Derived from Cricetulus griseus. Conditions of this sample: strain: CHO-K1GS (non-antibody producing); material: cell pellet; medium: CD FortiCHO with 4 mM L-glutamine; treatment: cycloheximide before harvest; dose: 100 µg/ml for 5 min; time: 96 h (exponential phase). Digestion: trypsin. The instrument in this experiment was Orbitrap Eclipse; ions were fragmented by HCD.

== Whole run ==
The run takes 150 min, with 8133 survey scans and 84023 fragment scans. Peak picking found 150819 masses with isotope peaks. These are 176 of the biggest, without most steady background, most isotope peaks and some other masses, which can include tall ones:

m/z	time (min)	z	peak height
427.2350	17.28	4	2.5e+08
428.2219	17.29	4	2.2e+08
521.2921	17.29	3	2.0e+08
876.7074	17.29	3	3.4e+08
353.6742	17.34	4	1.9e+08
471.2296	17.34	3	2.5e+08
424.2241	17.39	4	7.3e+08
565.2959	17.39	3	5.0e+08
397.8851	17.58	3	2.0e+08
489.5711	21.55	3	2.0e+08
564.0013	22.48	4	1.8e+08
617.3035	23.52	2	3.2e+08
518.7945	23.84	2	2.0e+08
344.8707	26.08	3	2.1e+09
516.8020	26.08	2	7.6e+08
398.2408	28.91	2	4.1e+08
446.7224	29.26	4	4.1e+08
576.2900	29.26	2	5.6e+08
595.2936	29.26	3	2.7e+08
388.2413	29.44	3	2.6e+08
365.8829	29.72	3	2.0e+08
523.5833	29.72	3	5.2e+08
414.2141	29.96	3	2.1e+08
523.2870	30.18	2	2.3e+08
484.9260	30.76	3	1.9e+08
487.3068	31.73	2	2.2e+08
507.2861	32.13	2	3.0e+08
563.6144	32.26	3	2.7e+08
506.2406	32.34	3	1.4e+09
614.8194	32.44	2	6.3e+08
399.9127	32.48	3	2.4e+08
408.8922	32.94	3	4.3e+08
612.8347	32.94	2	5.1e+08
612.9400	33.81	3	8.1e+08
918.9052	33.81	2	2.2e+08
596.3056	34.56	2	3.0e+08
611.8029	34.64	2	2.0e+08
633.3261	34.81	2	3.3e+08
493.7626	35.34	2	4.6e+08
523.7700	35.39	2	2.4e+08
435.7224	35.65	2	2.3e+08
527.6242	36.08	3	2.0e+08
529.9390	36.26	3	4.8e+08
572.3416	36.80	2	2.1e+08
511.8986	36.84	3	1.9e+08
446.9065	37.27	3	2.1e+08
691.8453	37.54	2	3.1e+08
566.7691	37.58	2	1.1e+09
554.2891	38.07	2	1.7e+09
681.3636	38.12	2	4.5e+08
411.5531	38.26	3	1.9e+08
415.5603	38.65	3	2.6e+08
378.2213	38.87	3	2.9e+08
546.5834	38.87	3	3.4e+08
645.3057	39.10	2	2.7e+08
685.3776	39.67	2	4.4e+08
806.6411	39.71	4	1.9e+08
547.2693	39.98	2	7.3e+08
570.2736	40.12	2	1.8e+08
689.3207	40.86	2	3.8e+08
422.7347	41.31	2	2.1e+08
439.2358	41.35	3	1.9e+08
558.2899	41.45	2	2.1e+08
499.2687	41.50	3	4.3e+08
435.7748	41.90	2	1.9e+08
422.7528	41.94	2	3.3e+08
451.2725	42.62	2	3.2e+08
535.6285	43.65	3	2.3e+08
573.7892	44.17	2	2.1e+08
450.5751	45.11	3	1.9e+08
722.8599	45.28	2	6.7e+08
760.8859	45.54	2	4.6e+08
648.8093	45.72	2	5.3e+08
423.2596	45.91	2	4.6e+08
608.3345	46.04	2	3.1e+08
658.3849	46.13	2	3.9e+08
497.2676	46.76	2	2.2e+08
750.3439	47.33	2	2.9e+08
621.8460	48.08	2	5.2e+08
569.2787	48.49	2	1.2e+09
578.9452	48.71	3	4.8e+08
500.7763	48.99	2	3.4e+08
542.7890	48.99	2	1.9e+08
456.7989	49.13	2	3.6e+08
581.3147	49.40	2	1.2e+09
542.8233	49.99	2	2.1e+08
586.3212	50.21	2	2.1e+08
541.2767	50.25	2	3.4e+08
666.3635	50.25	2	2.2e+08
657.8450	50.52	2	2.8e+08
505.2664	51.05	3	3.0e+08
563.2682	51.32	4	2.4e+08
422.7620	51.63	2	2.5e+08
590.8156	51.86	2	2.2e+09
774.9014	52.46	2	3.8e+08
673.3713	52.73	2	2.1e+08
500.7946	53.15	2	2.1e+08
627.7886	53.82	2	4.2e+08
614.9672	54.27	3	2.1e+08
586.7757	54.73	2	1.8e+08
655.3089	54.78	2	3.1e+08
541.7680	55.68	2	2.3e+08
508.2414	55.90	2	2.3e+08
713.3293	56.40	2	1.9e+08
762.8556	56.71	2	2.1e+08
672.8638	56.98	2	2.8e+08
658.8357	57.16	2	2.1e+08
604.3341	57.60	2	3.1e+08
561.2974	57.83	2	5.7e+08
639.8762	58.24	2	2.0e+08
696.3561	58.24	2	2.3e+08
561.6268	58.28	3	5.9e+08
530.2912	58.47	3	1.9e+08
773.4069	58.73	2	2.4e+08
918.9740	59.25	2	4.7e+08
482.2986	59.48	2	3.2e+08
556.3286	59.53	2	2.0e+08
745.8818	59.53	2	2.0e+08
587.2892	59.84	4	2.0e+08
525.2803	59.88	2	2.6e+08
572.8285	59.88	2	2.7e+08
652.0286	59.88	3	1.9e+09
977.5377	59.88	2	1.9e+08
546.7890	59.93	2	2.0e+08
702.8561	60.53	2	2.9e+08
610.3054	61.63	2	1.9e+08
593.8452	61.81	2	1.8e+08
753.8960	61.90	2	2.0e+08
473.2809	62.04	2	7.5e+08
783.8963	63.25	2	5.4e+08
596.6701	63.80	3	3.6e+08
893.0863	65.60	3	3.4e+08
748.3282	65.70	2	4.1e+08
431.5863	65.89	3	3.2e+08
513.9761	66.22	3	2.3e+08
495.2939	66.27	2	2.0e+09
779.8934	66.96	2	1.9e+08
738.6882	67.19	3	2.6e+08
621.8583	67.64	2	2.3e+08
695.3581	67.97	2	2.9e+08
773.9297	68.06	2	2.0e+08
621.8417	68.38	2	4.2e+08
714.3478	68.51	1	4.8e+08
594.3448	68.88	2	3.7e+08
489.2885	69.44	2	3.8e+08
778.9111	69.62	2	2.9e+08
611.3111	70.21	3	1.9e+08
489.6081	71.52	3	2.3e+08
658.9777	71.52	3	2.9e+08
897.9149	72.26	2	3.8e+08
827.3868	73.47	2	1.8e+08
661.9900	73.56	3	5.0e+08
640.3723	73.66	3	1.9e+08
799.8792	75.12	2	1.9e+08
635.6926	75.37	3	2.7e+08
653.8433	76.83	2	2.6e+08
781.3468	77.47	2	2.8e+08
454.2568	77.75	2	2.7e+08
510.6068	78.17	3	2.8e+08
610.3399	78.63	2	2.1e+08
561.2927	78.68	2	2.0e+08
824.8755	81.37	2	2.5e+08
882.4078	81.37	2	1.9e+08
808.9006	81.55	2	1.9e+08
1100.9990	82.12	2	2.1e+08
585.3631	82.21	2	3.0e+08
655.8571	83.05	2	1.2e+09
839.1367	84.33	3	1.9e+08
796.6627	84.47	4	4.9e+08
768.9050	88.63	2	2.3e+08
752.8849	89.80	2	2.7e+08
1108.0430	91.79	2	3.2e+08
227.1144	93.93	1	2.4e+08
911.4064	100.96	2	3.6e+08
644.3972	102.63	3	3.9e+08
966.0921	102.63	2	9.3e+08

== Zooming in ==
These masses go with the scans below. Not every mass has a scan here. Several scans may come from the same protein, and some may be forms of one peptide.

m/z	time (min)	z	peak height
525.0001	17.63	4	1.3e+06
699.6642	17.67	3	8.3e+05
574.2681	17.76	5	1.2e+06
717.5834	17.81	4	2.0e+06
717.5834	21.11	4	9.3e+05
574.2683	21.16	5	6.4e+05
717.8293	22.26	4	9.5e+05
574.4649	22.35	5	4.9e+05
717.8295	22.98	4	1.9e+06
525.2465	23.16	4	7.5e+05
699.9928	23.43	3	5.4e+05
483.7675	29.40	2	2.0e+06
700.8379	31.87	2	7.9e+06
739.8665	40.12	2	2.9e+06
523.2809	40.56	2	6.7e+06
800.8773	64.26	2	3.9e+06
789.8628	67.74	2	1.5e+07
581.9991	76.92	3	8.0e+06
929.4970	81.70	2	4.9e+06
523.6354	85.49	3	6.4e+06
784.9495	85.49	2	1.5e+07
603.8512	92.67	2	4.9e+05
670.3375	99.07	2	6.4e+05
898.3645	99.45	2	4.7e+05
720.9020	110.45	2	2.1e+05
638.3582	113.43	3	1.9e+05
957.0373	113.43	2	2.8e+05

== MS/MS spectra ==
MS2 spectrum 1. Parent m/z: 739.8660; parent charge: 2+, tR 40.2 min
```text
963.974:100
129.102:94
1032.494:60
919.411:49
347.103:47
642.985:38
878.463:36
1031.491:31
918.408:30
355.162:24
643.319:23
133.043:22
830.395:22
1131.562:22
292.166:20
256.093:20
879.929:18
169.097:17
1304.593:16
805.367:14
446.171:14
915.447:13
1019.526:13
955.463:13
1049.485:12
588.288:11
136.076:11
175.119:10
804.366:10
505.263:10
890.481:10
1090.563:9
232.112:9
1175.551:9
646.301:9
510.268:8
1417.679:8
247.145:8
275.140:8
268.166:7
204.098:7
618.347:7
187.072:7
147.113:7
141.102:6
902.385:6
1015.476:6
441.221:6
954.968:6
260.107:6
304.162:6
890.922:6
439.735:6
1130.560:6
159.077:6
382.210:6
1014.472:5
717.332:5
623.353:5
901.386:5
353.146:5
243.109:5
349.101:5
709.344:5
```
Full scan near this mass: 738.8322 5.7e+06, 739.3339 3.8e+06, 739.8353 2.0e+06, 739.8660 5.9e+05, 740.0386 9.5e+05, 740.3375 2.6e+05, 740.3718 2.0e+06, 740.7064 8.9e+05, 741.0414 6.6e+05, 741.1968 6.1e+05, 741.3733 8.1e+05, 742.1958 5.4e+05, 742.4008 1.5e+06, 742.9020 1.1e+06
Suggested sequence: EASTAEEETGTIIK (confidence 90%)
Protein: Formin-binding protein 4 (A0A8C2N581)
Fragment assignments:
* 129.102 = y1-H2O
* 1019.526 = y9
* 890.481 = y8
* 1090.563 = y10
* 510.268 = y9++
* 147.113 = y1
Probable second peptide in the scan: DAC[+57.0215]VINSEFHER [z=2] - y1 175.119, b2 187.072, y2 304.162, b3 347.103, y3 441.221, b4 446.171, y4 588.288, y5 717.332, y6 804.366, y7 918.408, y8 1031.491, y9 1130.560

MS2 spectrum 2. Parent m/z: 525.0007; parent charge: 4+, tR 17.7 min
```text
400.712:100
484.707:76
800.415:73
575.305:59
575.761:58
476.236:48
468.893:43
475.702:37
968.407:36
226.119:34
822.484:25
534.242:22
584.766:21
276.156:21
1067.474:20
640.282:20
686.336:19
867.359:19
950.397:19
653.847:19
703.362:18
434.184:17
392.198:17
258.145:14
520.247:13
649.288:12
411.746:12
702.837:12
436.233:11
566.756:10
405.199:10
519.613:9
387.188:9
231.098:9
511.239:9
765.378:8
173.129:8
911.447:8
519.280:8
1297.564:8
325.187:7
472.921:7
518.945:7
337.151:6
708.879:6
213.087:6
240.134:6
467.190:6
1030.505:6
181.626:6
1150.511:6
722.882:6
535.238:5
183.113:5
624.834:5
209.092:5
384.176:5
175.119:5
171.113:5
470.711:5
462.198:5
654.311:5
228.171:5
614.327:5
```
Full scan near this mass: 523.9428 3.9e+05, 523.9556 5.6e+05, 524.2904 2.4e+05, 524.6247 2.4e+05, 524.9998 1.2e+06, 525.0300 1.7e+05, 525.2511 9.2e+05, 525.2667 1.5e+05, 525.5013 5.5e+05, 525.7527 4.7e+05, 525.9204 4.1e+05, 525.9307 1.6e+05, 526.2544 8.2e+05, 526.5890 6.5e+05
Suggested sequence: KGHEENGDTVTEPQVAEEK (confidence 99%)
Protein: ATP-binding cassette sub-family F member 2 (LOC100760577, A0A9J7H8T9)
Fragment assignments:
* 400.712 = y7++
* 484.707 = b9++
* 800.415 = y7
* 575.305 = y5
* 575.761 = b11-H2O++
* 476.236 = y4
* 475.702 = b9-H2O++
* 968.407 = b9
* 226.119 = internal-PQ
* 534.242 = b10++
* 584.766 = b11++
* 276.156 = y2
* 1067.474 = b10
* 640.282 = b12-H2O++
* 686.336 = y6-NH3
* 867.359 = b8
* 950.397 = b9-H2O
* 703.362 = y6
* 434.184 = b8++
* 392.198 = y7-NH3++
* 258.145 = y2-H2O
* 649.288 = b12++
* 405.199 = y3
* 387.188 = y3-H2O
* 231.098 = internal-TE
* 911.447 = y8-H2O
* 1297.564 = b12
* 325.187 = internal-PQV
* 213.087 = internal-TE-H2O
* 1030.505 = y9
* 1150.511 = b11-H2O
* 171.113 = internal-VA
* 654.311 = internal-PQVAEE

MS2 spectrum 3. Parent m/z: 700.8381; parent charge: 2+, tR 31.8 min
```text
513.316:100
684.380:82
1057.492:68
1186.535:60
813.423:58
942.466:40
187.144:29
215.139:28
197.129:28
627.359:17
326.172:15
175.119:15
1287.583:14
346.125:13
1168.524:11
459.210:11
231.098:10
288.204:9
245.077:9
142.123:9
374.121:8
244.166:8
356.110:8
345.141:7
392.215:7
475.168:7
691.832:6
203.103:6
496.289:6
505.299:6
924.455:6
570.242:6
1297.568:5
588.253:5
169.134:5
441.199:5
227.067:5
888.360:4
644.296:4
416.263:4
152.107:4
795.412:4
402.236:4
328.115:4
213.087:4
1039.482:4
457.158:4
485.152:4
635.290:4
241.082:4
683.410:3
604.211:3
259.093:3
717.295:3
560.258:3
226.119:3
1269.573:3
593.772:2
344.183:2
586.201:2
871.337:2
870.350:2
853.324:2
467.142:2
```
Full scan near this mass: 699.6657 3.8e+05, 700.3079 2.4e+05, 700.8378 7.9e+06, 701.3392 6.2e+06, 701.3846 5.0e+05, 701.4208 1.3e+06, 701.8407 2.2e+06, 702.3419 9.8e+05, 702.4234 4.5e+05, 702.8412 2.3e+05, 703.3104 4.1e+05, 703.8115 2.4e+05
Suggested sequence: LTEDEEGNPQLR (confidence 99%)
Protein: Dihydrolipoamide acetyltransferase component of pyruvate dehydrogenase complex (Pdhx, A0A9J7GBZ7)
Fragment assignments:
* 513.316 = y4
* 684.380 = y6
* 1057.492 = y9
* 1186.535 = y10
* 813.423 = y7
* 942.466 = y8
* 187.144 = a2
* 215.139 = b2
* 197.129 = b2-H2O
* 627.359 = y5
* 326.172 = b3-H2O
* 175.119 = y1
* 1287.583 = y11
* 346.125 = internal-TED
* 1168.524 = y10-H2O
* 459.210 = b4
* 231.098 = internal-TE
* 288.204 = y2
* 245.077 = internal-ED
* 374.121 = internal-EDE
* 356.110 = internal-EDE-H2O
* 475.168 = internal-TEDE
* 691.832 = prec-H2O++
* 203.103 = internal-TE-CO
* 496.289 = y4-NH3
* 924.455 = y8-H2O
* 570.242 = b5-H2O
* 588.253 = b5
* 441.199 = b4-H2O
* 227.067 = internal-ED-H2O
* 888.360 = b8
* 644.296 = y11++
* 416.263 = y3
* 795.412 = y7-H2O
* 328.115 = internal-TED-H2O
* 213.087 = internal-TE-H2O
* 1039.482 = y9-H2O
* 635.290 = y11-H2O++
* 241.082 = internal-EE-H2O
* 259.093 = internal-EE
* 717.295 = b6
* 560.258 = a5
* 226.119 = internal-PQ
* 1269.573 = y11-H2O
* 593.772 = y10++
* 344.183 = b3
* 871.337 = b8-NH3
* 870.350 = b8-H2O

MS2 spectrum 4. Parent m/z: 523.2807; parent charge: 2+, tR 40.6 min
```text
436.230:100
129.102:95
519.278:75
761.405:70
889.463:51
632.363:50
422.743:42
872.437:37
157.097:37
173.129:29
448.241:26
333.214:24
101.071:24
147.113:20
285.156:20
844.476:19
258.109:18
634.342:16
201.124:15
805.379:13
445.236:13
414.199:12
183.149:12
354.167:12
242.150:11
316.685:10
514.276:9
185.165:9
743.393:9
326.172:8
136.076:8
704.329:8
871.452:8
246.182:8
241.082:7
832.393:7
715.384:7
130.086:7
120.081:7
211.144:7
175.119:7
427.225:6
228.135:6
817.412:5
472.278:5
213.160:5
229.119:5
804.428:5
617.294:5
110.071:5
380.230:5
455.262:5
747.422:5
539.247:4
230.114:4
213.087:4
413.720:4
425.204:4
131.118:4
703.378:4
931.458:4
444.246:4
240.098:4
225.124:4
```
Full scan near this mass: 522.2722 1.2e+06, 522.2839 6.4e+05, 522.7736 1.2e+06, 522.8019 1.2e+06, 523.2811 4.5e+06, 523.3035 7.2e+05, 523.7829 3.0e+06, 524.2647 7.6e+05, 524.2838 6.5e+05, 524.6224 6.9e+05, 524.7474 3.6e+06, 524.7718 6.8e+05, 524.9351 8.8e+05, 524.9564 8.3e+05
Suggested sequence: GVQEIADSVK (confidence 99%)
Protein: Dihydrolipoamide acetyltransferase component of pyruvate dehydrogenase complex (Pdhx, A0A9J7GBZ7)
Fragment assignments:
* 436.230 = y8-H2O++
* 129.102 = a2
* 519.278 = y5
* 761.405 = y7
* 889.463 = y8
* 632.363 = y6
* 872.437 = y8-NH3
* 157.097 = b2
* 448.241 = y4
* 333.214 = y3
* 101.071 = Imm-Q
* 147.113 = y1
* 285.156 = b3
* 258.109 = internal-QE
* 445.236 = y8++
* 414.199 = b4
* 316.685 = y6++
* 514.276 = prec-H2O++
* 743.393 = y7-H2O
* 871.452 = y8-H2O
* 246.182 = y2
* 130.086 = y1-NH3
* 228.135 = internal-VQ
* 230.114 = internal-QE-CO
* 240.098 = internal-QE-H2O

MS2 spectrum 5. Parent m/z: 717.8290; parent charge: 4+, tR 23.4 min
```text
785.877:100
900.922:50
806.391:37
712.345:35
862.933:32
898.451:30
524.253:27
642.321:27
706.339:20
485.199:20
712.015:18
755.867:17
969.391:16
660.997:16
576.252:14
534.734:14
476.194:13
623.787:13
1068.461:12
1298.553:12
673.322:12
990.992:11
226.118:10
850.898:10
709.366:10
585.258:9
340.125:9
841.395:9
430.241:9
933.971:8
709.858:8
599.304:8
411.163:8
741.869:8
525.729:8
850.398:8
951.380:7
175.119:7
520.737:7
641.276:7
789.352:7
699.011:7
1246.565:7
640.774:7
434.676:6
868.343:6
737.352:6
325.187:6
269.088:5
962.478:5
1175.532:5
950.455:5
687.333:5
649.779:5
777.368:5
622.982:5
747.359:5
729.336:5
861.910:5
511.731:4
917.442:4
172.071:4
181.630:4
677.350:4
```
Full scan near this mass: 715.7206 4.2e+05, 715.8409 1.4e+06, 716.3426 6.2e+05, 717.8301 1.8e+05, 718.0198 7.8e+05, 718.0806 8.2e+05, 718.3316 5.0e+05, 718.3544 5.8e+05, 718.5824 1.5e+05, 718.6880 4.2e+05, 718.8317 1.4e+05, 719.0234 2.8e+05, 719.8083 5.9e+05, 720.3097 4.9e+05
Suggested sequence: KGHEEN[+0.9840]GDTVTEPQVAEEKNEEANGR (confidence 75%)
Protein: ATP-binding cassette sub-family F member 2 (LOC100760577, A0A9J7H8T9), if the peptide is right
Fragment assignments:
* 785.877 = y14++
* 900.922 = y16++
* 524.253 = y14+++
* 485.199 = b9++
* 969.391 = b9
* 576.252 = b11-H2O++
* 534.734 = b10++
* 476.194 = b9-H2O++
* 623.787 = y11++
* 1068.461 = b10
* 1298.553 = b12
* 673.322 = y12++
* 226.118 = internal-PQ
* 850.898 = y15++ isotope
* 585.258 = b11++
* 841.395 = y15-H2O++
* 525.729 = b10-H2O++
* 850.398 = y15++
* 951.380 = b9-H2O
* 175.119 = y1
* 641.276 = b12-H2O++ isotope
* 789.352 = y7
* 1246.565 = y11
* 640.774 = b12-H2O++
* 434.676 = b8++
* 868.343 = b8
* 737.352 = y13++
* 325.187 = internal-PQV
* 1175.532 = y10
* 950.455 = y17++
* 649.779 = b12++
* 777.368 = y14-NH3++
* 917.442 = y8
* 172.071 = internal-NG

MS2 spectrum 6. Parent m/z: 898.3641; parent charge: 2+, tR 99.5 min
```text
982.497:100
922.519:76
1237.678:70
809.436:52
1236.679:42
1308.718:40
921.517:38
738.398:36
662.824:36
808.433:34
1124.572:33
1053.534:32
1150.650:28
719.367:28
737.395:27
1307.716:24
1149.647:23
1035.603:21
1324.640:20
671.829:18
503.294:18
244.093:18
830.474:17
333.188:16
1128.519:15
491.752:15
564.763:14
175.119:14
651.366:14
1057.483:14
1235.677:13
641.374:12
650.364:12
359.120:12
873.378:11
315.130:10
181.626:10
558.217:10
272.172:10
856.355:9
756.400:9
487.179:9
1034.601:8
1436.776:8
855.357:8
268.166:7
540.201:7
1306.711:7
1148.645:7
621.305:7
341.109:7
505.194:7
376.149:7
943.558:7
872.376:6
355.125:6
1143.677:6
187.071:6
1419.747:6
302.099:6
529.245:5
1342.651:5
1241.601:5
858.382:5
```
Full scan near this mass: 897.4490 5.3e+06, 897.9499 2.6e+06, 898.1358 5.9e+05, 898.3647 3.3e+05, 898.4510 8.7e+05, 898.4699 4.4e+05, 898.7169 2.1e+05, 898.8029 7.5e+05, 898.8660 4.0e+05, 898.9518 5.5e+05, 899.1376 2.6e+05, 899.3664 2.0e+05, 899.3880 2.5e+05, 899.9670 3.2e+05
Suggested sequence: AMYPDYEVTWADDGY (confidence 60%)
Protein: 14 kDa phosphohistidine phosphatase (Phpt1, G3IHB0), if the peptide is right
Fragment assignments:
* 540.201 = y5
Probable second peptide in the scan: GDADQASNILASFGLSAR [z=2] - y1 175.119, b3 244.093, y3 333.188, b4 359.120, b5 487.179, y5 503.294, b6 558.217, y6 650.364, y7 737.395, y8 808.433, b9 872.376, y9 921.517, y10 1034.601, y11 1148.645, y12 1235.677, y13 1306.711

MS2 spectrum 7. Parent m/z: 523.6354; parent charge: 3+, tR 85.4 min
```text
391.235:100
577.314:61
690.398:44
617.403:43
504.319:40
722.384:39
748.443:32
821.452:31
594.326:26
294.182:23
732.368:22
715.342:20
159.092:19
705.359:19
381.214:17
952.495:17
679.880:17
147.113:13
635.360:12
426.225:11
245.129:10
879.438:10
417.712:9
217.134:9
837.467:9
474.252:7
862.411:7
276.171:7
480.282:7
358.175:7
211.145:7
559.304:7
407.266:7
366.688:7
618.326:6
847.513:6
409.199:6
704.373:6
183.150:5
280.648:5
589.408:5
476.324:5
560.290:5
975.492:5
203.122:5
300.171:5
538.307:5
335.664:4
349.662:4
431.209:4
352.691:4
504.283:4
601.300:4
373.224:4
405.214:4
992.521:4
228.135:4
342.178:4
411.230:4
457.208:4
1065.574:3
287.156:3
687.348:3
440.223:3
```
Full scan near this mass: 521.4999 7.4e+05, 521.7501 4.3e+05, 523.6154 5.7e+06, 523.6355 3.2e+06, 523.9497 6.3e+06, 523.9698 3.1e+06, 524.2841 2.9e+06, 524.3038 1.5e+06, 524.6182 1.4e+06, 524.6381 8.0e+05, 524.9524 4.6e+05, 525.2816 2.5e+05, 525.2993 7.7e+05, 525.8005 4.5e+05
Suggested sequence: IPPPVIMVQNVSFK (confidence 99%)
Protein: ATP-binding cassette sub-family F member 2 (LOC100760577, A0A9J7H8T9)
Fragment assignments:
* 617.403 = b6
* 504.319 = b5
* 722.384 = y6
* 748.443 = b7
* 821.452 = y7
* 594.326 = y5
* 294.182 = y2
* 705.359 = y6-NH3
* 381.214 = y3
* 952.495 = y8
* 679.880 = y12++
* 147.113 = y1
* 635.360 = internal-PPPVIM
* 480.282 = y4
* 211.145 = b2
* 407.266 = internal-PPVI
* 847.513 = b8
* 704.373 = y6-H2O
* 183.150 = a2
* 589.408 = a6
* 476.324 = a5
* 538.307 = internal-PPVIM
* 352.691 = y6-H2O++
* 228.135 = internal-VQ
* 342.178 = internal-VQN
* 411.230 = y7++
* 1065.574 = y9
Probable second peptide in the scan: FKEVNNFLWPFK [z=3] - b2 276.171, y3 391.235, b3 405.214, b4 504.283, y4 577.314, b5 618.326, y5 690.398, b6 732.368, y6 837.467, b7 879.438, b8 992.521

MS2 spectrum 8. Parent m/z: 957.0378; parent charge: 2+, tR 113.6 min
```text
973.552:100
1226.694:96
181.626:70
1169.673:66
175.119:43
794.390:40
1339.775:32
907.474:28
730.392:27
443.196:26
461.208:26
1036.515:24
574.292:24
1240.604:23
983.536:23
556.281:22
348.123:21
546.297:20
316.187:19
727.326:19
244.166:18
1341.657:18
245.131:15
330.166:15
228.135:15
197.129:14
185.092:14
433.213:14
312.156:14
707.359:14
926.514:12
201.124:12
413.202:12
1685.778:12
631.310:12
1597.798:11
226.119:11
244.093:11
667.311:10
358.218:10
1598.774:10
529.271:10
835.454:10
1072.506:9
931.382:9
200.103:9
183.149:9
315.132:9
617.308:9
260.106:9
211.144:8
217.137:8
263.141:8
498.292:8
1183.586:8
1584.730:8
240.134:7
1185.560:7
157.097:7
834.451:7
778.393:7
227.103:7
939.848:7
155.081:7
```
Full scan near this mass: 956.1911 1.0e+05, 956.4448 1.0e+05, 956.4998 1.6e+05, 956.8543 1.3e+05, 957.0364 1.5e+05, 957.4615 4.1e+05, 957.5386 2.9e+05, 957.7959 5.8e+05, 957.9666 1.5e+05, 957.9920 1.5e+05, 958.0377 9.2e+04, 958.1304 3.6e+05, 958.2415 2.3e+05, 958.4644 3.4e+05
Suggested sequence: ISEMLLGPVPPGFAFLPK (confidence 90%)
Protein: tRNA-dihydrouridine(47) synthase [NAD(P)(+)] (Dus3l, A0A9J7FZ33)
Fragment assignments:
* 973.552 = y9
* 1226.694 = y12
* 1169.673 = y11
* 1339.775 = y13
* 443.196 = b4-H2O
* 461.208 = b4
* 574.292 = b5
* 556.281 = b5-H2O
* 348.123 = internal-SEM
* 546.297 = a5
* 244.166 = y2
* 330.166 = b3
* 433.213 = a4
* 312.156 = b3-H2O
* 201.124 = b2
* 358.218 = internal-MLL
* 617.308 = internal-PPGFAF

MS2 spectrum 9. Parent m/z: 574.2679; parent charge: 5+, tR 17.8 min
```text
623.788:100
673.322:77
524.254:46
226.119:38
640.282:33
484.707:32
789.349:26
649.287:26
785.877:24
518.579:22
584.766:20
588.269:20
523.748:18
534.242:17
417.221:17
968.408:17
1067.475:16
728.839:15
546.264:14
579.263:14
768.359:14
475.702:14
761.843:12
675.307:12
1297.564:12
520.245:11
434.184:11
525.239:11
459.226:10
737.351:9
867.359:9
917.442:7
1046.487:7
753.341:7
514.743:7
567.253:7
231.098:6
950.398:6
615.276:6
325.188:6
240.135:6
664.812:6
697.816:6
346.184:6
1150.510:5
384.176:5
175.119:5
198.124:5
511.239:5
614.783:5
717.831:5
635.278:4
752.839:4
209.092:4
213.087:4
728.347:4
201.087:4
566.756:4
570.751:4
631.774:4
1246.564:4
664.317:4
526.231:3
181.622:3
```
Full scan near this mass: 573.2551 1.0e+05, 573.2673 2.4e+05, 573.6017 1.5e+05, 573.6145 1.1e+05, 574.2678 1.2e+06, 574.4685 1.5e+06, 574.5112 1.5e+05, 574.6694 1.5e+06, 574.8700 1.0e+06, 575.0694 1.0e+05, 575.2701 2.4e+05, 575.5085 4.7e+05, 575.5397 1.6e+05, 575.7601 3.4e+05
Compared with scan 2, this peptide measures about 770.33 Da heavier. Recurring here: that scan's b8++, b9, b9++, b10, b10++, b11++, b12 and b12++. Moved by the same mass, divided by the ion's charge: that scan's y2 to 1046.487 (y9 here), y4 to 1246.564 (y11 here), y7++ to 785.877 (y14++ here).
Suggested sequence: KGHEENGDTVTEPQVAEEKNEEANGR (confidence 99%)
Protein: ATP-binding cassette sub-family F member 2 (LOC100760577, A0A9J7H8T9)
Fragment assignments:
* 623.788 = y11++
* 673.322 = y12++
* 524.254 = y14+++
* 226.119 = internal-PQ
* 640.282 = b12-H2O++
* 484.707 = b9++
* 789.349 = y7
* 649.287 = b12++
* 785.877 = y14++
* 584.766 = b11++
* 588.269 = y10++
* 523.748 = y9++
* 534.242 = b10++
* 417.221 = y4
* 968.408 = b9
* 1067.475 = b10
* 728.839 = y13-NH3++
* 546.264 = y5
* 579.263 = y10-H2O++
* 475.702 = b9-H2O++
* 761.843 = b14++
* 675.307 = y6
* 1297.564 = b12
* 434.184 = b8++
* 525.239 = b10-H2O++
* 459.226 = y8++
* 737.351 = y13++
* 867.359 = b8
* 917.442 = y8
* 1046.487 = y9
* 753.341 = b14-H2O++ isotope
* 514.743 = y9-H2O++
* 231.098 = internal-TE
* 950.398 = b9-H2O
* 615.276 = y11-NH3++
* 325.188 = internal-PQV
* 664.812 = y12-NH3++
* 697.816 = b13++
* 346.184 = y3
* 1150.510 = b11-H2O
* 175.119 = y1
* 198.124 = internal-PQ-CO
* 614.783 = y11-H2O++
* 752.839 = b14-H2O++
* 213.087 = internal-TE-H2O
* 728.347 = y13-H2O++
* 201.087 = internal-AE
* 1246.564 = y11
* 664.317 = y12-H2O++

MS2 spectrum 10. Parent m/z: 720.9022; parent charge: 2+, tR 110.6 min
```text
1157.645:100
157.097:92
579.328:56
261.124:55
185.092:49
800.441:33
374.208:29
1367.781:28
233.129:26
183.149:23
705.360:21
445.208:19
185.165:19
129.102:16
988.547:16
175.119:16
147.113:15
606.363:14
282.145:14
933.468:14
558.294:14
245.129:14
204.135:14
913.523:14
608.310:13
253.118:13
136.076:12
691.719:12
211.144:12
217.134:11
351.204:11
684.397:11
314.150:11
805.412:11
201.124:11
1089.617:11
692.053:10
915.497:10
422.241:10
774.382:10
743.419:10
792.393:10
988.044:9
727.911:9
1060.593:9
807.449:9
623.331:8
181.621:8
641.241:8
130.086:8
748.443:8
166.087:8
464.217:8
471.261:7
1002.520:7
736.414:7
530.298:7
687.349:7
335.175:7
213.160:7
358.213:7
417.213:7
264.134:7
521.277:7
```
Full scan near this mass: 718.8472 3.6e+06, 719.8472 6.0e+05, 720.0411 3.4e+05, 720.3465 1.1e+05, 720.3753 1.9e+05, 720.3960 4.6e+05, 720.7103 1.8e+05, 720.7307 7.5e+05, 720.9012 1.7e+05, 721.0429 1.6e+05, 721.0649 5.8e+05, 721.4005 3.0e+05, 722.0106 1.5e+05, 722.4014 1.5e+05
Compared with scan 7, this peptide measures about 128.09 Da lighter. Recurring here: that scan's b2 and b7. Shifted by that mass: scan 7's y2 to 166.087 (y1 here), y3 to 253.118 (y2 here).
Suggested sequence: IPPPVIMVQNVSF (confidence 80%)
Protein: ATP-binding cassette sub-family F member 2 (LOC100760577, A0A9J7H8T9), if the peptide is right
Fragment assignments:
* 183.149 = a2
* 253.118 = y2
* 211.144 = b2
* 1089.617 = b10
* 748.443 = b7
* 166.087 = y1

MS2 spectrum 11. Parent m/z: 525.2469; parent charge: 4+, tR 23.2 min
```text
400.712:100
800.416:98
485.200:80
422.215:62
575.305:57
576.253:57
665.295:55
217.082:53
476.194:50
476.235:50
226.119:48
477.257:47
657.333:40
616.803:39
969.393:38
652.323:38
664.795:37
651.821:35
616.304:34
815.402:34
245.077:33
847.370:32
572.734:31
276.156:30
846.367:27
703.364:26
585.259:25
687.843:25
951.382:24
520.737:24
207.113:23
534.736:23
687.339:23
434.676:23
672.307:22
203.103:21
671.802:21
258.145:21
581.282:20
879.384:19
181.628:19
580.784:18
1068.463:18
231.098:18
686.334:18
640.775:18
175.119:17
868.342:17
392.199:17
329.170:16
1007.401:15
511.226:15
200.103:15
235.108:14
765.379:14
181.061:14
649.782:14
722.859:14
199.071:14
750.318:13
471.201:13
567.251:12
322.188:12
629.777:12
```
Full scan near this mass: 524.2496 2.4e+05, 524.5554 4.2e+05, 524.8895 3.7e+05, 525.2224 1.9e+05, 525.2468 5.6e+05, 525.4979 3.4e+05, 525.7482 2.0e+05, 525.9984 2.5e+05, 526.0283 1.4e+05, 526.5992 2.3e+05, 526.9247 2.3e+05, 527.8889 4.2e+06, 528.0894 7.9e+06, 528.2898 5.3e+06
Relative to scan 2, this peptide measures about 0.98 Da heavier. Shared peaks include that scan's y2, y4, y5, y6, y7 and y7++. Moved by the same mass, divided by the ion's charge: scan 2's b8 to 868.342, b8++ to 434.676, b9 to 969.393, b9++ to 485.200, b10 to 1068.463.
Suggested sequence: KGHEEN[+0.9840]GDTVTEPQVAEEK (confidence 90%)
Protein: ATP-binding cassette sub-family F member 2 (LOC100760577, A0A9J7H8T9)
Fragment assignments:
* 400.712 = y7++
* 800.416 = y7
* 485.200 = b9++
* 575.305 = y5
* 576.253 = b11-H2O++
* 217.082 = internal-DT
* 476.194 = b9-H2O++
* 476.235 = y4
* 226.119 = internal-PQ
* 969.393 = b9
* 245.077 = internal-EN[+0.9840]
* 276.156 = y2
* 703.364 = y6
* 585.259 = b11++
* 951.382 = b9-H2O
* 534.736 = b10++
* 434.676 = b8++
* 203.103 = y3++
* 258.145 = y2-H2O
* 879.384 = y16-H2O++
* 1068.463 = b10
* 231.098 = internal-TE
* 686.334 = y6-NH3
* 640.775 = b12-H2O++
* 868.342 = b8
* 392.199 = y7-NH3++
* 649.782 = b12++
* 199.071 = internal-DT-H2O

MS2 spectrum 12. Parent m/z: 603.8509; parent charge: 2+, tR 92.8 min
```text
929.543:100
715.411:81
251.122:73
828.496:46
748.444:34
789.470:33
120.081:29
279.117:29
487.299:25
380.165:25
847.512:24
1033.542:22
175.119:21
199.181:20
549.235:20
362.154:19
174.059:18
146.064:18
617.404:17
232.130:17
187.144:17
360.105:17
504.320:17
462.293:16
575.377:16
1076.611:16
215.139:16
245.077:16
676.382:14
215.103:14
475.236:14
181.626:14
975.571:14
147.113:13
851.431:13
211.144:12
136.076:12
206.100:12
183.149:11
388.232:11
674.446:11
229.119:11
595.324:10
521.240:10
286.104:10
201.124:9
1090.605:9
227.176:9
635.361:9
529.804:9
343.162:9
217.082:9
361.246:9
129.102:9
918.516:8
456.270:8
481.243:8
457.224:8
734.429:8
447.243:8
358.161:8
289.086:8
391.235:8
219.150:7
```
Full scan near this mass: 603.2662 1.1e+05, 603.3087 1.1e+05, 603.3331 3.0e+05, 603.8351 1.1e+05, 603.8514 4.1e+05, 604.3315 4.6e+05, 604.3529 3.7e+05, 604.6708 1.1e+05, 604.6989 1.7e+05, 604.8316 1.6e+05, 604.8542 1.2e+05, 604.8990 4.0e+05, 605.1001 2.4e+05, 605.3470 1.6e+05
Against scan 7, the neutral mass is about 362.20 Da lighter. Recurring here: that scan's b2, b5, b6, b7 and b8. Shifted by that mass: that scan's y5 to 232.130 (y2 here).
Suggested sequence: IPPPVIMVQNV (confidence 90%)
Protein: ATP-binding cassette sub-family F member 2 (LOC100760577, A0A9J7H8T9)
Fragment assignments:
* 748.444 = b7
* 847.512 = b8
* 617.404 = b6
* 232.130 = y2
* 504.320 = b5
* 215.103 = y2-NH3
* 975.571 = b9
* 211.144 = b2
* 183.149 = a2
* 343.162 = y3-NH3

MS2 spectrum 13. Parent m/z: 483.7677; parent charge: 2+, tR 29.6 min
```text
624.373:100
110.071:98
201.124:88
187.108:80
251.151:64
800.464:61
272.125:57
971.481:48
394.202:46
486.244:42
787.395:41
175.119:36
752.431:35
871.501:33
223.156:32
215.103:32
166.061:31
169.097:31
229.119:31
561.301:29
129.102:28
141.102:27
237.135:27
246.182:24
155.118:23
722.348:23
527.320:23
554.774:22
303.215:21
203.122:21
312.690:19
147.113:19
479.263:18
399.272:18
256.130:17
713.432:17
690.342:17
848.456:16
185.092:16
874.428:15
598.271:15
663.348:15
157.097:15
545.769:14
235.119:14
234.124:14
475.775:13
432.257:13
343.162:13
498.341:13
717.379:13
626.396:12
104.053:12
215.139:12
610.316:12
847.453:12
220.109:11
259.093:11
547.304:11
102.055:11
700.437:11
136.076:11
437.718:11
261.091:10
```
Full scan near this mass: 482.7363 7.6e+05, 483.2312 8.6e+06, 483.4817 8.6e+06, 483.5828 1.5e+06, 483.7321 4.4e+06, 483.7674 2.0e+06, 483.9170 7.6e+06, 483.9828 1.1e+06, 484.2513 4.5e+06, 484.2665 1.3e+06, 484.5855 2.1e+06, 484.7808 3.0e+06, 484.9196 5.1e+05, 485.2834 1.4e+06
Suggested sequence: DVGAPPPVSK (confidence 99%)
Protein: Dihydrolipoamide acetyltransferase component of pyruvate dehydrogenase complex (Pdhx, A0A9J7GBZ7)
Fragment assignments:
* 624.373 = y6
* 187.108 = a2
* 272.125 = b3
* 752.431 = y8
* 215.103 = b2
* 129.102 = y1-H2O
* 527.320 = y5
* 312.690 = y6++
* 147.113 = y1
* 343.162 = b4
Probable second peptide in the scan: DLLHPSPEEEKR [z=3] - y1 175.119, b2 229.119, y2 303.215, y3 432.257, b4 479.263, y4 561.301, b6 663.348, y5 690.342, y6 787.395, y7 874.428, y8 971.481

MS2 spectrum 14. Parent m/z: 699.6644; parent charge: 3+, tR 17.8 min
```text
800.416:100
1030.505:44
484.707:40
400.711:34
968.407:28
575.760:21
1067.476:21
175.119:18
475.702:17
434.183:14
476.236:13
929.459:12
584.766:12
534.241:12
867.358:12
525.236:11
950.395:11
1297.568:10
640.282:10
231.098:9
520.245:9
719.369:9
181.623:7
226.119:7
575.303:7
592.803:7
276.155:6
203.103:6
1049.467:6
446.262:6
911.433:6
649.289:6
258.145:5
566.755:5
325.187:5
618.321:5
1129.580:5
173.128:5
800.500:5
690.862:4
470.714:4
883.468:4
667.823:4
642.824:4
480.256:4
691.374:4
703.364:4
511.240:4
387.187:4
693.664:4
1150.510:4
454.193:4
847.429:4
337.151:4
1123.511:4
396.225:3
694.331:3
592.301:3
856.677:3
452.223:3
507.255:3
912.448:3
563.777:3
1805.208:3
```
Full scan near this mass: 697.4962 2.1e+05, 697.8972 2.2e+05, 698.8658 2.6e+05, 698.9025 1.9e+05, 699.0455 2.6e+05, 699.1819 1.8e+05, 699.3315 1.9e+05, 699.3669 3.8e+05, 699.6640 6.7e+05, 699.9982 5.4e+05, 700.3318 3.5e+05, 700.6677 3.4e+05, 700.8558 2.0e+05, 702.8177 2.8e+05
Same neutral mass as scan 2, at another charge and at about the same time. Recurring here: scan 2's b12++, y2, y4, y5, y6, y7, y7++ and y9.
Suggested sequence: KGHEENGDTVTEPQVAEEK (confidence 99%)
Protein: ATP-binding cassette sub-family F member 2 (LOC100760577, A0A9J7H8T9)
Fragment assignments:
* 800.416 = y7
* 1030.505 = y9
* 484.707 = b9++
* 400.711 = y7++
* 968.407 = b9
* 575.760 = b11-H2O++
* 1067.476 = b10
* 475.702 = b9-H2O++
* 434.183 = b8++
* 476.236 = y4
* 929.459 = y8
* 584.766 = b11++
* 534.241 = b10++
* 867.358 = b8
* 525.236 = b10-H2O++
* 950.395 = b9-H2O
* 1297.568 = b12
* 640.282 = b12-H2O++
* 231.098 = internal-TE
* 226.119 = internal-PQ
* 575.303 = y5
* 276.155 = y2
* 203.103 = y3++
* 1049.467 = b10-H2O
* 649.289 = b12++
* 258.145 = y2-H2O
* 325.187 = internal-PQV
* 1129.580 = y10
* 703.364 = y6
* 387.187 = y3-H2O
* 693.664 = prec-H2O+++
* 1150.510 = b11-H2O
* 396.225 = internal-PQVA
* 452.223 = b4

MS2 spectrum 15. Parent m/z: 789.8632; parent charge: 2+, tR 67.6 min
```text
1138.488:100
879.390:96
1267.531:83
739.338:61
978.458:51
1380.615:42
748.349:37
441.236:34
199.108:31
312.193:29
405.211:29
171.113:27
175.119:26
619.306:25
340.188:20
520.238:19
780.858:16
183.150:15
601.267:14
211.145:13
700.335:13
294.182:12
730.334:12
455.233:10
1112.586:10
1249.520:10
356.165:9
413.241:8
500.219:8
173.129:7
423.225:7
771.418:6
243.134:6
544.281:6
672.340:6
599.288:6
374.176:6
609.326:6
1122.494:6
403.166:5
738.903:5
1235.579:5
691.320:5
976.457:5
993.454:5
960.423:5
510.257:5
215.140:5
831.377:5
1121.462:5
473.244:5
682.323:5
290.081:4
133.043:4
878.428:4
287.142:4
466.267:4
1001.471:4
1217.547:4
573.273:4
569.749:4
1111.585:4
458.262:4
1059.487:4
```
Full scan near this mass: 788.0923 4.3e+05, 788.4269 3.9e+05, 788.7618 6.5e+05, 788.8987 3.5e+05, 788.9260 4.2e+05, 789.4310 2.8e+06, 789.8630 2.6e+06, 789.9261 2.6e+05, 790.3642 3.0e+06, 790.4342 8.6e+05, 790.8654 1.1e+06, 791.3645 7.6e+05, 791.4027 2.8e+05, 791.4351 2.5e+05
Suggested sequence: TPLEC[+57.0215]VMEVDTER (confidence 99%)
Protein: ATP-binding cassette sub-family F member 2 (LOC100760577, A0A9J7H8T9)
Fragment assignments:
* 1138.488 = y9
* 879.390 = y7
* 1267.531 = y10
* 739.338 = y12++
* 978.458 = y8
* 1380.615 = y11
* 748.349 = y6
* 441.236 = b4
* 199.108 = b2
* 312.193 = b3
* 405.211 = y3
* 171.113 = a2
* 175.119 = y1
* 619.306 = y5
* 340.188 = internal-PLE
* 520.238 = y4
* 780.858 = prec-H2O++
* 183.150 = internal-PL-CO
* 601.267 = b5
* 211.145 = internal-PL
* 700.335 = b6
* 294.182 = b3-H2O
* 730.334 = y6-H2O
* 1249.520 = y10-H2O
* 413.241 = a4
* 500.219 = internal-PLEC[+57.0215]
* 423.225 = b4-H2O
* 243.134 = internal-LE
* 672.340 = a6
* 599.288 = internal-PLEC[+57.0215]V
* 403.166 = internal-LEC[+57.0215]
* 960.423 = b8
* 215.140 = internal-LE-CO
* 831.377 = b7
* 1121.462 = y9-NH3
* 682.323 = b6-H2O
* 290.081 = internal-EC[+57.0215]
* 133.043 = Imm-C(cam)
* 573.273 = a5
* 569.749 = y9++
* 1059.487 = b9

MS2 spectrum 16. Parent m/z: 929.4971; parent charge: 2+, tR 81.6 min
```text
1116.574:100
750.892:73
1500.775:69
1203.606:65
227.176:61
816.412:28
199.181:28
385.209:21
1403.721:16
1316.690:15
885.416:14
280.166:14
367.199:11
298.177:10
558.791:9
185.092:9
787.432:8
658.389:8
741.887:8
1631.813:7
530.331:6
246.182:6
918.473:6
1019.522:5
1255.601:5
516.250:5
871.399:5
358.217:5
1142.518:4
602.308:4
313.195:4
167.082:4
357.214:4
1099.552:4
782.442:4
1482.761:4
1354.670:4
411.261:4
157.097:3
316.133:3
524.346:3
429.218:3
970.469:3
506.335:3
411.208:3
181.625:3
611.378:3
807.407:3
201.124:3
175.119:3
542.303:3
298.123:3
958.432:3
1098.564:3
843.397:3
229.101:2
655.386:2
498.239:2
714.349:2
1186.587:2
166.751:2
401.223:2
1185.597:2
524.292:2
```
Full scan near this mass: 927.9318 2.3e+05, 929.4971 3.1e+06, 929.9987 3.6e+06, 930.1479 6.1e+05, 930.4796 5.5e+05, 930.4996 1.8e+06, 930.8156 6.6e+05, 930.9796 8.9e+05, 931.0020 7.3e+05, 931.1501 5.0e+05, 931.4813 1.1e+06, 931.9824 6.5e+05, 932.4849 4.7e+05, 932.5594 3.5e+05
Suggested sequence: ILMPSLSPTMEQGNIVK (confidence 99%)
Protein: Dihydrolipoamide acetyltransferase component of pyruvate dehydrogenase complex (Pdhx, A0A9J7GBZ7)
Fragment assignments:
* 1116.574 = y10
* 750.892 = y14++
* 1500.775 = y14
* 1203.606 = y11
* 227.176 = b2
* 816.412 = y15++
* 199.181 = a2
* 385.209 = internal-PSLS
* 1403.721 = y13
* 1316.690 = y12
* 280.166 = internal-PSL-H2O
* 298.177 = internal-PSL
* 558.791 = y10++
* 185.092 = internal-PS
* 787.432 = y7
* 658.389 = y6
* 741.887 = y14-H2O++
* 1631.813 = y15
* 530.331 = y5
* 246.182 = y2
* 918.473 = y8
* 1019.522 = y9
* 358.217 = b3
* 602.308 = y11++
* 167.082 = internal-PS-H2O
* 1099.552 = y10-NH3
* 1482.761 = y14-H2O
* 157.097 = internal-PS-CO
* 316.133 = internal-MPS
* 429.218 = internal-LMPS
* 807.407 = y15-H2O++
* 201.124 = internal-SL
* 542.303 = b5
* 298.123 = internal-MPS-H2O
* 1098.564 = y10-H2O
* 229.101 = internal-MP
* 655.386 = b6
* 1186.587 = y11-NH3
* 1185.597 = y11-H2O
* 524.292 = b5-H2O

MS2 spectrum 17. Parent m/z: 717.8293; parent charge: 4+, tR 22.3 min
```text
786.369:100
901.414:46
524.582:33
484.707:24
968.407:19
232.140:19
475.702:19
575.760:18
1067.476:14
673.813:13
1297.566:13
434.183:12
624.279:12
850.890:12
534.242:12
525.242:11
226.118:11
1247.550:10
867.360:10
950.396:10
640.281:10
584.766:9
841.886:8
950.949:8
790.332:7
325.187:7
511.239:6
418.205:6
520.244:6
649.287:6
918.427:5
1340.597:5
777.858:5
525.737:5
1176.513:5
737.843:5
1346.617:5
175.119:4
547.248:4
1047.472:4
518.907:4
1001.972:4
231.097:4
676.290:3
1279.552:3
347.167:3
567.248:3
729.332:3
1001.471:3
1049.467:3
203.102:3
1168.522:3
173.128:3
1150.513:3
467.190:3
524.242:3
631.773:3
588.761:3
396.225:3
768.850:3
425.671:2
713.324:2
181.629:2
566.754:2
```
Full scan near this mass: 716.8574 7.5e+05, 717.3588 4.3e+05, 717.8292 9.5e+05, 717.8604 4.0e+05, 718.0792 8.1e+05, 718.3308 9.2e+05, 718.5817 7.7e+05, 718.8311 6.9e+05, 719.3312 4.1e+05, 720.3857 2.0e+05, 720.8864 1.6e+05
Against scan 9, the neutral mass is about 0.98 Da heavier. Shared peaks include scan 9's b9, b9++, b10, b10++, b11++, b12, b12++ and y1. Moved by the same mass: that scan's y3 to 347.167, y4 to 418.205, y5 to 547.248, y6 to 676.290, y7 to 790.332.
Suggested sequence: KGHEENGDTVTEPQVAEEKNEEAN[+0.9840]GR (confidence 99%)
Protein: ATP-binding cassette sub-family F member 2 (LOC100760577, A0A9J7H8T9)
Fragment assignments:
* 786.369 = y14++
* 901.414 = y16++
* 524.582 = y14+++
* 484.707 = b9++
* 968.407 = b9
* 232.140 = y2
* 475.702 = b9-H2O++
* 575.760 = b11-H2O++
* 1067.476 = b10
* 673.813 = y12++
* 1297.566 = b12
* 434.183 = b8++
* 624.279 = y11++
* 850.890 = y15++
* 534.242 = b10++
* 226.118 = internal-PQ
* 1247.550 = y11
* 867.360 = b8
* 950.396 = b9-H2O
* 640.281 = b12-H2O++
* 584.766 = b11++
* 841.886 = y15-H2O++
* 950.949 = y17++
* 790.332 = y7
* 325.187 = internal-PQV
* 418.205 = y4
* 649.287 = b12++
* 918.427 = y8
* 777.858 = y14-NH3++
* 1176.513 = y10
* 737.843 = y13++
* 1346.617 = y12
* 175.119 = y1
* 547.248 = y5
* 1047.472 = y9
* 1001.972 = y18++ isotope
* 231.097 = internal-TE
* 676.290 = y6
* 1279.552 = b12-H2O
* 347.167 = y3
* 729.332 = y13-NH3++
* 1001.471 = y18++
* 1049.467 = b10-H2O
* 203.102 = internal-TE-CO
* 1168.522 = b11
* 1150.513 = b11-H2O
* 524.242 = y9++
* 588.761 = y10++
* 396.225 = internal-PQVA
* 425.671 = b8-NH3++
* 713.324 = prec-H2O++++

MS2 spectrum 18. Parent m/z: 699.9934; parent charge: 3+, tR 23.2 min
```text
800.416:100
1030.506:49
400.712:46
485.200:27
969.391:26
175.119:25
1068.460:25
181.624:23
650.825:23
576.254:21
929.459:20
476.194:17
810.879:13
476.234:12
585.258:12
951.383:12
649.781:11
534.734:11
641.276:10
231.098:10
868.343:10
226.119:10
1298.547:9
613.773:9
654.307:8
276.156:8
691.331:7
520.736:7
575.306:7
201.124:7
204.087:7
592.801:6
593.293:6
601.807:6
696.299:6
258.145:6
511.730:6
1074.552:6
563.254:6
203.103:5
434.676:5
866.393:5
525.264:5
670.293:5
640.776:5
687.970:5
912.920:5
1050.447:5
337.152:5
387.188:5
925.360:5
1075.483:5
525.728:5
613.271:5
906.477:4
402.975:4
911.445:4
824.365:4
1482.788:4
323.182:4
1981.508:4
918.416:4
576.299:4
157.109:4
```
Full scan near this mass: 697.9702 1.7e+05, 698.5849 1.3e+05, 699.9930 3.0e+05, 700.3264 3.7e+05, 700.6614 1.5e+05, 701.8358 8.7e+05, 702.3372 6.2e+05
The same neutral mass as scan 11, at another charge and at about the same time. Shared peaks include that scan's b11++, b12++, y2, y3++, y4, y5, y7 and y7++.
Suggested sequence: KGHEEN[+0.9840]GDTVTEPQVAEEK (confidence 95%)
Protein: ATP-binding cassette sub-family F member 2 (LOC100760577, A0A9J7H8T9)
Fragment assignments:
* 800.416 = y7
* 1030.506 = y9
* 400.712 = y7++
* 485.200 = b9++
* 969.391 = b9
* 1068.460 = b10
* 576.254 = b11-H2O++
* 929.459 = y8
* 476.194 = b9-H2O++
* 476.234 = y4
* 585.258 = b11++
* 951.383 = b9-H2O
* 649.781 = b12++
* 534.734 = b10++
* 231.098 = internal-TE
* 868.343 = b8
* 226.119 = internal-PQ
* 1298.547 = b12
* 654.307 = internal-PQVAEE
* 276.156 = y2
* 575.306 = y5
* 201.124 = internal-TV
* 696.299 = b6
* 258.145 = y2-H2O
* 563.254 = b5-H2O
* 203.103 = y3++
* 434.676 = b8++
* 525.264 = internal-PQVAE
* 640.776 = b12-H2O++
* 1050.447 = b10-H2O
* 387.188 = y3-H2O
* 525.728 = b10-H2O++
* 911.445 = y8-H2O
* 323.182 = b3

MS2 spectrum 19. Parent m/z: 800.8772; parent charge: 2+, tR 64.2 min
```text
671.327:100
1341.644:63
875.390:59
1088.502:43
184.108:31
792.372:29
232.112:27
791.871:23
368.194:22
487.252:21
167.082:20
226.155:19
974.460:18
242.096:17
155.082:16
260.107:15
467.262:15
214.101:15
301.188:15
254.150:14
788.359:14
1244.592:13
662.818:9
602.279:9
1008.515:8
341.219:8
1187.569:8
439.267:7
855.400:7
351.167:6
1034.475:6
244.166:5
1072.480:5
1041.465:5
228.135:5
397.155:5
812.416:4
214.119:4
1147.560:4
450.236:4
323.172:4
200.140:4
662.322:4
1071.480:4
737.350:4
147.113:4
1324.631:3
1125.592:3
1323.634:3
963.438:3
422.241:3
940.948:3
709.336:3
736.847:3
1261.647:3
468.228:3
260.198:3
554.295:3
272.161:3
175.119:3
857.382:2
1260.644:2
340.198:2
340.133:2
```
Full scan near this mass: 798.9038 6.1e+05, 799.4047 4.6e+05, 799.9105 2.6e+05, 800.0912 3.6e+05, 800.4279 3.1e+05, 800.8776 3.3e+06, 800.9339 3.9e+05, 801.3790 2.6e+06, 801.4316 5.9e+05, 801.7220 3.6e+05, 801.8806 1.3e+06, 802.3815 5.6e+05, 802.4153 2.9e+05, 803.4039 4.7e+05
Suggested sequence: QMPGVNVSWDGEGPK (confidence 99%)
Protein: Dihydrolipoamide acetyltransferase component of pyruvate dehydrogenase complex (Pdhx, A0A9J7GBZ7)
Fragment assignments:
* 671.327 = y13++
* 1341.644 = y13
* 875.390 = y8
* 1088.502 = y10
* 792.372 = prec-H2O++ isotope
* 232.112 = a2
* 791.871 = prec-H2O++
* 368.194 = internal-PGVN
* 487.252 = y5
* 226.155 = y2-H2O
* 974.460 = y9
* 242.096 = b2-H2O
* 155.082 = internal-PG
* 260.107 = b2
* 467.262 = internal-PGVNV
* 301.188 = y3
* 254.150 = internal-PGV
* 788.359 = y7
* 1244.592 = y12
* 662.818 = y13-NH3++
* 602.279 = y6
* 1187.569 = y11
* 244.166 = y2
* 1072.480 = y10-NH3 isotope
* 397.155 = b4-NH3
* 214.119 = internal-VN
* 662.322 = y13-H2O++
* 1071.480 = y10-NH3
* 737.350 = y14++ isotope
* 147.113 = y1
* 1324.631 = y13-NH3
* 1323.634 = y13-H2O
* 709.336 = b7-NH3
* 736.847 = y14++
* 554.295 = internal-PGVNVS
* 857.382 = y8-H2O
* 340.133 = b3-NH3

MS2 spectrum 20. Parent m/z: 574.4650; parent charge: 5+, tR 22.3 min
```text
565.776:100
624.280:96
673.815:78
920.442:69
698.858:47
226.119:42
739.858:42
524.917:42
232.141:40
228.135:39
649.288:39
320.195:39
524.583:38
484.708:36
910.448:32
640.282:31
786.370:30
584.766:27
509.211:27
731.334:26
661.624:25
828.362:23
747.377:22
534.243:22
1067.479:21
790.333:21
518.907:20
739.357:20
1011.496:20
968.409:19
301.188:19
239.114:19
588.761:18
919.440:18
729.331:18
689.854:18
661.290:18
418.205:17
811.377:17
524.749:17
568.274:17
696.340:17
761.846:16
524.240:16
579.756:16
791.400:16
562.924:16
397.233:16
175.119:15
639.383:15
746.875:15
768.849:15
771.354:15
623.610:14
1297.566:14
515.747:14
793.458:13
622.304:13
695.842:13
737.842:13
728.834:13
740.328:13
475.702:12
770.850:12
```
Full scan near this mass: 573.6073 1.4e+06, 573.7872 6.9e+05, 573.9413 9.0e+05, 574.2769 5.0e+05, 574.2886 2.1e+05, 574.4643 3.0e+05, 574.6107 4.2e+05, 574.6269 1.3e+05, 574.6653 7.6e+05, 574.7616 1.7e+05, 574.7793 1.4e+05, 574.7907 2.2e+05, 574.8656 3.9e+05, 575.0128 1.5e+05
Same neutral mass as scan 17, at another charge and at about the same time. The peaks in common include scan 17's y7, y9++, y10++, y11++, y12++, y13++, y14++ and y14+++.
Suggested sequence: KGHEENGDTVTEPQVAEEKNEEAN[+0.9840]GR (confidence 98%)
Protein: ATP-binding cassette sub-family F member 2 (LOC100760577, A0A9J7H8T9)
Fragment assignments:
* 624.280 = y11++
* 673.815 = y12++
* 226.119 = internal-PQ
* 524.917 = y14+++ isotope
* 232.141 = y2
* 228.135 = internal-QV
* 649.288 = b12++
* 524.583 = y14+++
* 484.708 = b9++
* 640.282 = b12-H2O++
* 786.370 = y14++
* 584.766 = b11++
* 534.243 = b10++
* 1067.479 = b10
* 790.333 = y7
* 968.409 = b9
* 588.761 = y10++
* 729.331 = y13-NH3++
* 418.205 = y4
* 811.377 = b15++
* 761.846 = b14++
* 524.240 = y9++
* 579.756 = y10-H2O++
* 175.119 = y1
* 1297.566 = b12
* 737.842 = y13++
* 728.834 = y13-H2O++
* 475.702 = b9-H2O++

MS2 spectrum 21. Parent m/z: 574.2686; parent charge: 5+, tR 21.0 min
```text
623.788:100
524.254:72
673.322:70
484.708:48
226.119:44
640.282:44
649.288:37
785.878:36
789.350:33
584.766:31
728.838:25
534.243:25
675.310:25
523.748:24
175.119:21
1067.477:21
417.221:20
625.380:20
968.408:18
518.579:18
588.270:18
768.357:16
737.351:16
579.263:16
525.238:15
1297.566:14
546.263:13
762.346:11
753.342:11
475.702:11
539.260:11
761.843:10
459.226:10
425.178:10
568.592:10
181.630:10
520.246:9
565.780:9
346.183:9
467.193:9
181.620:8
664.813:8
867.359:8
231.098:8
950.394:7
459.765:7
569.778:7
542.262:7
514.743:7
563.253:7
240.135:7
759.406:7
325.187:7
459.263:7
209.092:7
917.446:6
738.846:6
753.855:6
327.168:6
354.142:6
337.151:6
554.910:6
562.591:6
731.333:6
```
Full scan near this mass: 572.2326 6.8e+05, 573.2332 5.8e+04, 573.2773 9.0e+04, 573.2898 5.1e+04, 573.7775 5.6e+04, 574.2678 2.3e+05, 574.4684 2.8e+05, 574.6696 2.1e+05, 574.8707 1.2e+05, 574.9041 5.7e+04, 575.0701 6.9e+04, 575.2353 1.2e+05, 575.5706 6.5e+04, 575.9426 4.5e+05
The same precursor as scan 9, but 3 min later. Shared peaks include that scan's y8++, y9++, y10++, y11++, y12++, y13++, y14++ and y14+++.
Suggested sequence: KGHEENGDTVTEPQVAEEKNEEANGR (confidence 99%)
Protein: ATP-binding cassette sub-family F member 2 (LOC100760577, A0A9J7H8T9)
Fragment assignments:
* 623.788 = y11++
* 524.254 = y14+++
* 673.322 = y12++
* 484.708 = b9++
* 226.119 = internal-PQ
* 640.282 = b12-H2O++
* 649.288 = b12++
* 785.878 = y14++
* 789.350 = y7
* 584.766 = b11++
* 728.838 = y13-NH3++
* 534.243 = b10++
* 675.310 = y6
* 523.748 = y9++
* 175.119 = y1
* 1067.477 = b10
* 417.221 = y4
* 968.408 = b9
* 588.270 = y10++
* 737.351 = y13++
* 579.263 = y10-H2O++
* 525.238 = b10-H2O++
* 1297.566 = b12
* 546.263 = y5
* 762.346 = b14++ isotope
* 475.702 = b9-H2O++
* 761.843 = b14++
* 459.226 = y8++
* 425.178 = b8-H2O++
* 346.183 = y3
* 664.813 = y12-NH3++
* 867.359 = b8
* 231.098 = internal-TE
* 950.394 = b9-H2O
* 514.743 = y9-H2O++
* 563.253 = b5-H2O
* 325.187 = internal-PQV
* 917.446 = y8

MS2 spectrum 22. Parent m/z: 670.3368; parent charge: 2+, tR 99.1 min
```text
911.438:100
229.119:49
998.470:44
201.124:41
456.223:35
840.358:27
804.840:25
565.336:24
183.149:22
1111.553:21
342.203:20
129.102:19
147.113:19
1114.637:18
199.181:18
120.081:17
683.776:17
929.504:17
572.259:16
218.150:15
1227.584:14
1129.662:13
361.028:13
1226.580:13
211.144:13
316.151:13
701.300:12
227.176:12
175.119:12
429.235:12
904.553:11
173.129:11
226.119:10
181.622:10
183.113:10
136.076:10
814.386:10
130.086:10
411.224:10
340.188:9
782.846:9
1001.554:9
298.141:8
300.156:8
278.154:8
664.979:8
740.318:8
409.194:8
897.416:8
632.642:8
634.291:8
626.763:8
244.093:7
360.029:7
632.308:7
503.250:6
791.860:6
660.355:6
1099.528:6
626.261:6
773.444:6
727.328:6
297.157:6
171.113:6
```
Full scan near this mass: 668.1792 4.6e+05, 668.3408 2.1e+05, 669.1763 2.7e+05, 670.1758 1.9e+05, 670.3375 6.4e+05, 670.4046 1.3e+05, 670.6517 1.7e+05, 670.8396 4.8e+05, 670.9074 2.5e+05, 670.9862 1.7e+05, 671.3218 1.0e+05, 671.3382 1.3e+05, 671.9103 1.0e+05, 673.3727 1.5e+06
Suggested sequence: LDLSPLEYMMK (confidence 99%)
Protein: ATP-binding cassette sub-family F member 2 (LOC100760577, A0A9J7H8T9)
Fragment assignments:
* 911.438 = y7
* 229.119 = b2
* 998.470 = y8
* 201.124 = a2
* 456.223 = y7++
* 183.149 = internal-PL-CO
* 1111.553 = y9
* 342.203 = b3
* 129.102 = y1-H2O
* 147.113 = y1
* 572.259 = y4
* 1227.584 = y10 isotope
* 1226.580 = y10
* 211.144 = internal-PL
* 316.151 = internal-DLS
* 701.300 = y5
* 429.235 = b4
* 136.076 = Imm-Y
* 814.386 = y6
* 130.086 = y1-NH3
* 411.224 = b4-H2O
* 340.188 = internal-PLE
* 298.141 = internal-DLS-H2O
* 278.154 = y2
* 409.194 = y3
* 634.291 = internal-PLEYM
* 503.250 = internal-PLEY

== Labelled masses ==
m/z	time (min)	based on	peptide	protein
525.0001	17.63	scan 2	KGHEENGDTVTEPQVAEEK	ATP-binding cassette sub-family F member 2 (A0A9J7H8T9)
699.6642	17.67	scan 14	KGHEENGDTVTEPQVAEEK	ATP-binding cassette sub-family F member 2 (A0A9J7H8T9)
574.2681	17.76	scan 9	KGHEENGDTVTEPQVAEEKNEEANGR	ATP-binding cassette sub-family F member 2 (A0A9J7H8T9)
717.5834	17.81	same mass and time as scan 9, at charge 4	KGHEENGDTVTEPQVAEEKNEEANGR	ATP-binding cassette sub-family F member 2 (A0A9J7H8T9)
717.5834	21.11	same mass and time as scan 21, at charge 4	KGHEENGDTVTEPQVAEEKNEEANGR	ATP-binding cassette sub-family F member 2 (A0A9J7H8T9)
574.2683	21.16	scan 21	KGHEENGDTVTEPQVAEEKNEEANGR	ATP-binding cassette sub-family F member 2 (A0A9J7H8T9)
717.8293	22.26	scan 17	KGHEENGDTVTEPQVAEEKNEEAN[+0.9840]GR	ATP-binding cassette sub-family F member 2 (A0A9J7H8T9)
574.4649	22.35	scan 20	KGHEENGDTVTEPQVAEEKNEEAN[+0.9840]GR	ATP-binding cassette sub-family F member 2 (A0A9J7H8T9)
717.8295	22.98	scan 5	KGHEEN[+0.9840]GDTVTEPQVAEEKNEEANGR (uncertain)	ATP-binding cassette sub-family F member 2 (A0A9J7H8T9), if the peptide is right
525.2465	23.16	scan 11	KGHEEN[+0.9840]GDTVTEPQVAEEK	ATP-binding cassette sub-family F member 2 (A0A9J7H8T9)
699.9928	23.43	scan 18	KGHEEN[+0.9840]GDTVTEPQVAEEK	ATP-binding cassette sub-family F member 2 (A0A9J7H8T9)
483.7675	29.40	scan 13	DVGAPPPVSK	Pdhx
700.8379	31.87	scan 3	LTEDEEGNPQLR	Pdhx
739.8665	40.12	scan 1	EASTAEEETGTIIK	Formin-binding protein 4 (A0A8C2N581)
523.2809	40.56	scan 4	GVQEIADSVK	Pdhx
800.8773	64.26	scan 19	QMPGVNVSWDGEGPK	Pdhx
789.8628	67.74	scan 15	TPLEC[+57.0215]VMEVDTER	ATP-binding cassette sub-family F member 2 (A0A9J7H8T9)
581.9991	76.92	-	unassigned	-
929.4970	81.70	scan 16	ILMPSLSPTMEQGNIVK	Pdhx
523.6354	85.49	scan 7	IPPPVIMVQNVSFK	ATP-binding cassette sub-family F member 2 (A0A9J7H8T9)
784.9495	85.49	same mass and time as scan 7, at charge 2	IPPPVIMVQNVSFK	ATP-binding cassette sub-family F member 2 (A0A9J7H8T9)
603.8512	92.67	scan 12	IPPPVIMVQNV	ATP-binding cassette sub-family F member 2 (A0A9J7H8T9)
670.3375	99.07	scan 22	LDLSPLEYMMK	ATP-binding cassette sub-family F member 2 (A0A9J7H8T9)
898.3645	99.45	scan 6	AMYPDYEVTWADDGY (uncertain)	Phpt1, if the peptide is right
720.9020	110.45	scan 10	IPPPVIMVQNVSF (uncertain)	ATP-binding cassette sub-family F member 2 (A0A9J7H8T9), if the peptide is right
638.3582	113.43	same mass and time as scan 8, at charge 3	ISEMLLGPVPPGFAFLPK	Dus3l
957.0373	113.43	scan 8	ISEMLLGPVPPGFAFLPK	Dus3l

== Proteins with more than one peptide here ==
- Scans 2, 7, 9, 11, 12, 14, 15, 17, 18, 20, 21 and 22: 6 peptides of ATP-binding cassette sub-family F member 2 (LOC100760577, A0A9J7H8T9). These scans cover residues 25-50, 159-171, 393-406 and 477-487 of its 625 residues. Scans 5 and 10 may belong here too.
- Scans 3, 4, 13, 16 and 19: 5 peptides of Dihydrolipoamide acetyltransferase component of pyruvate dehydrogenase complex (Pdhx, A0A9J7GBZ7). These scans cover residues 59-75, 146-155, 345-359, 388-397 and 454-465 of its 504 residues.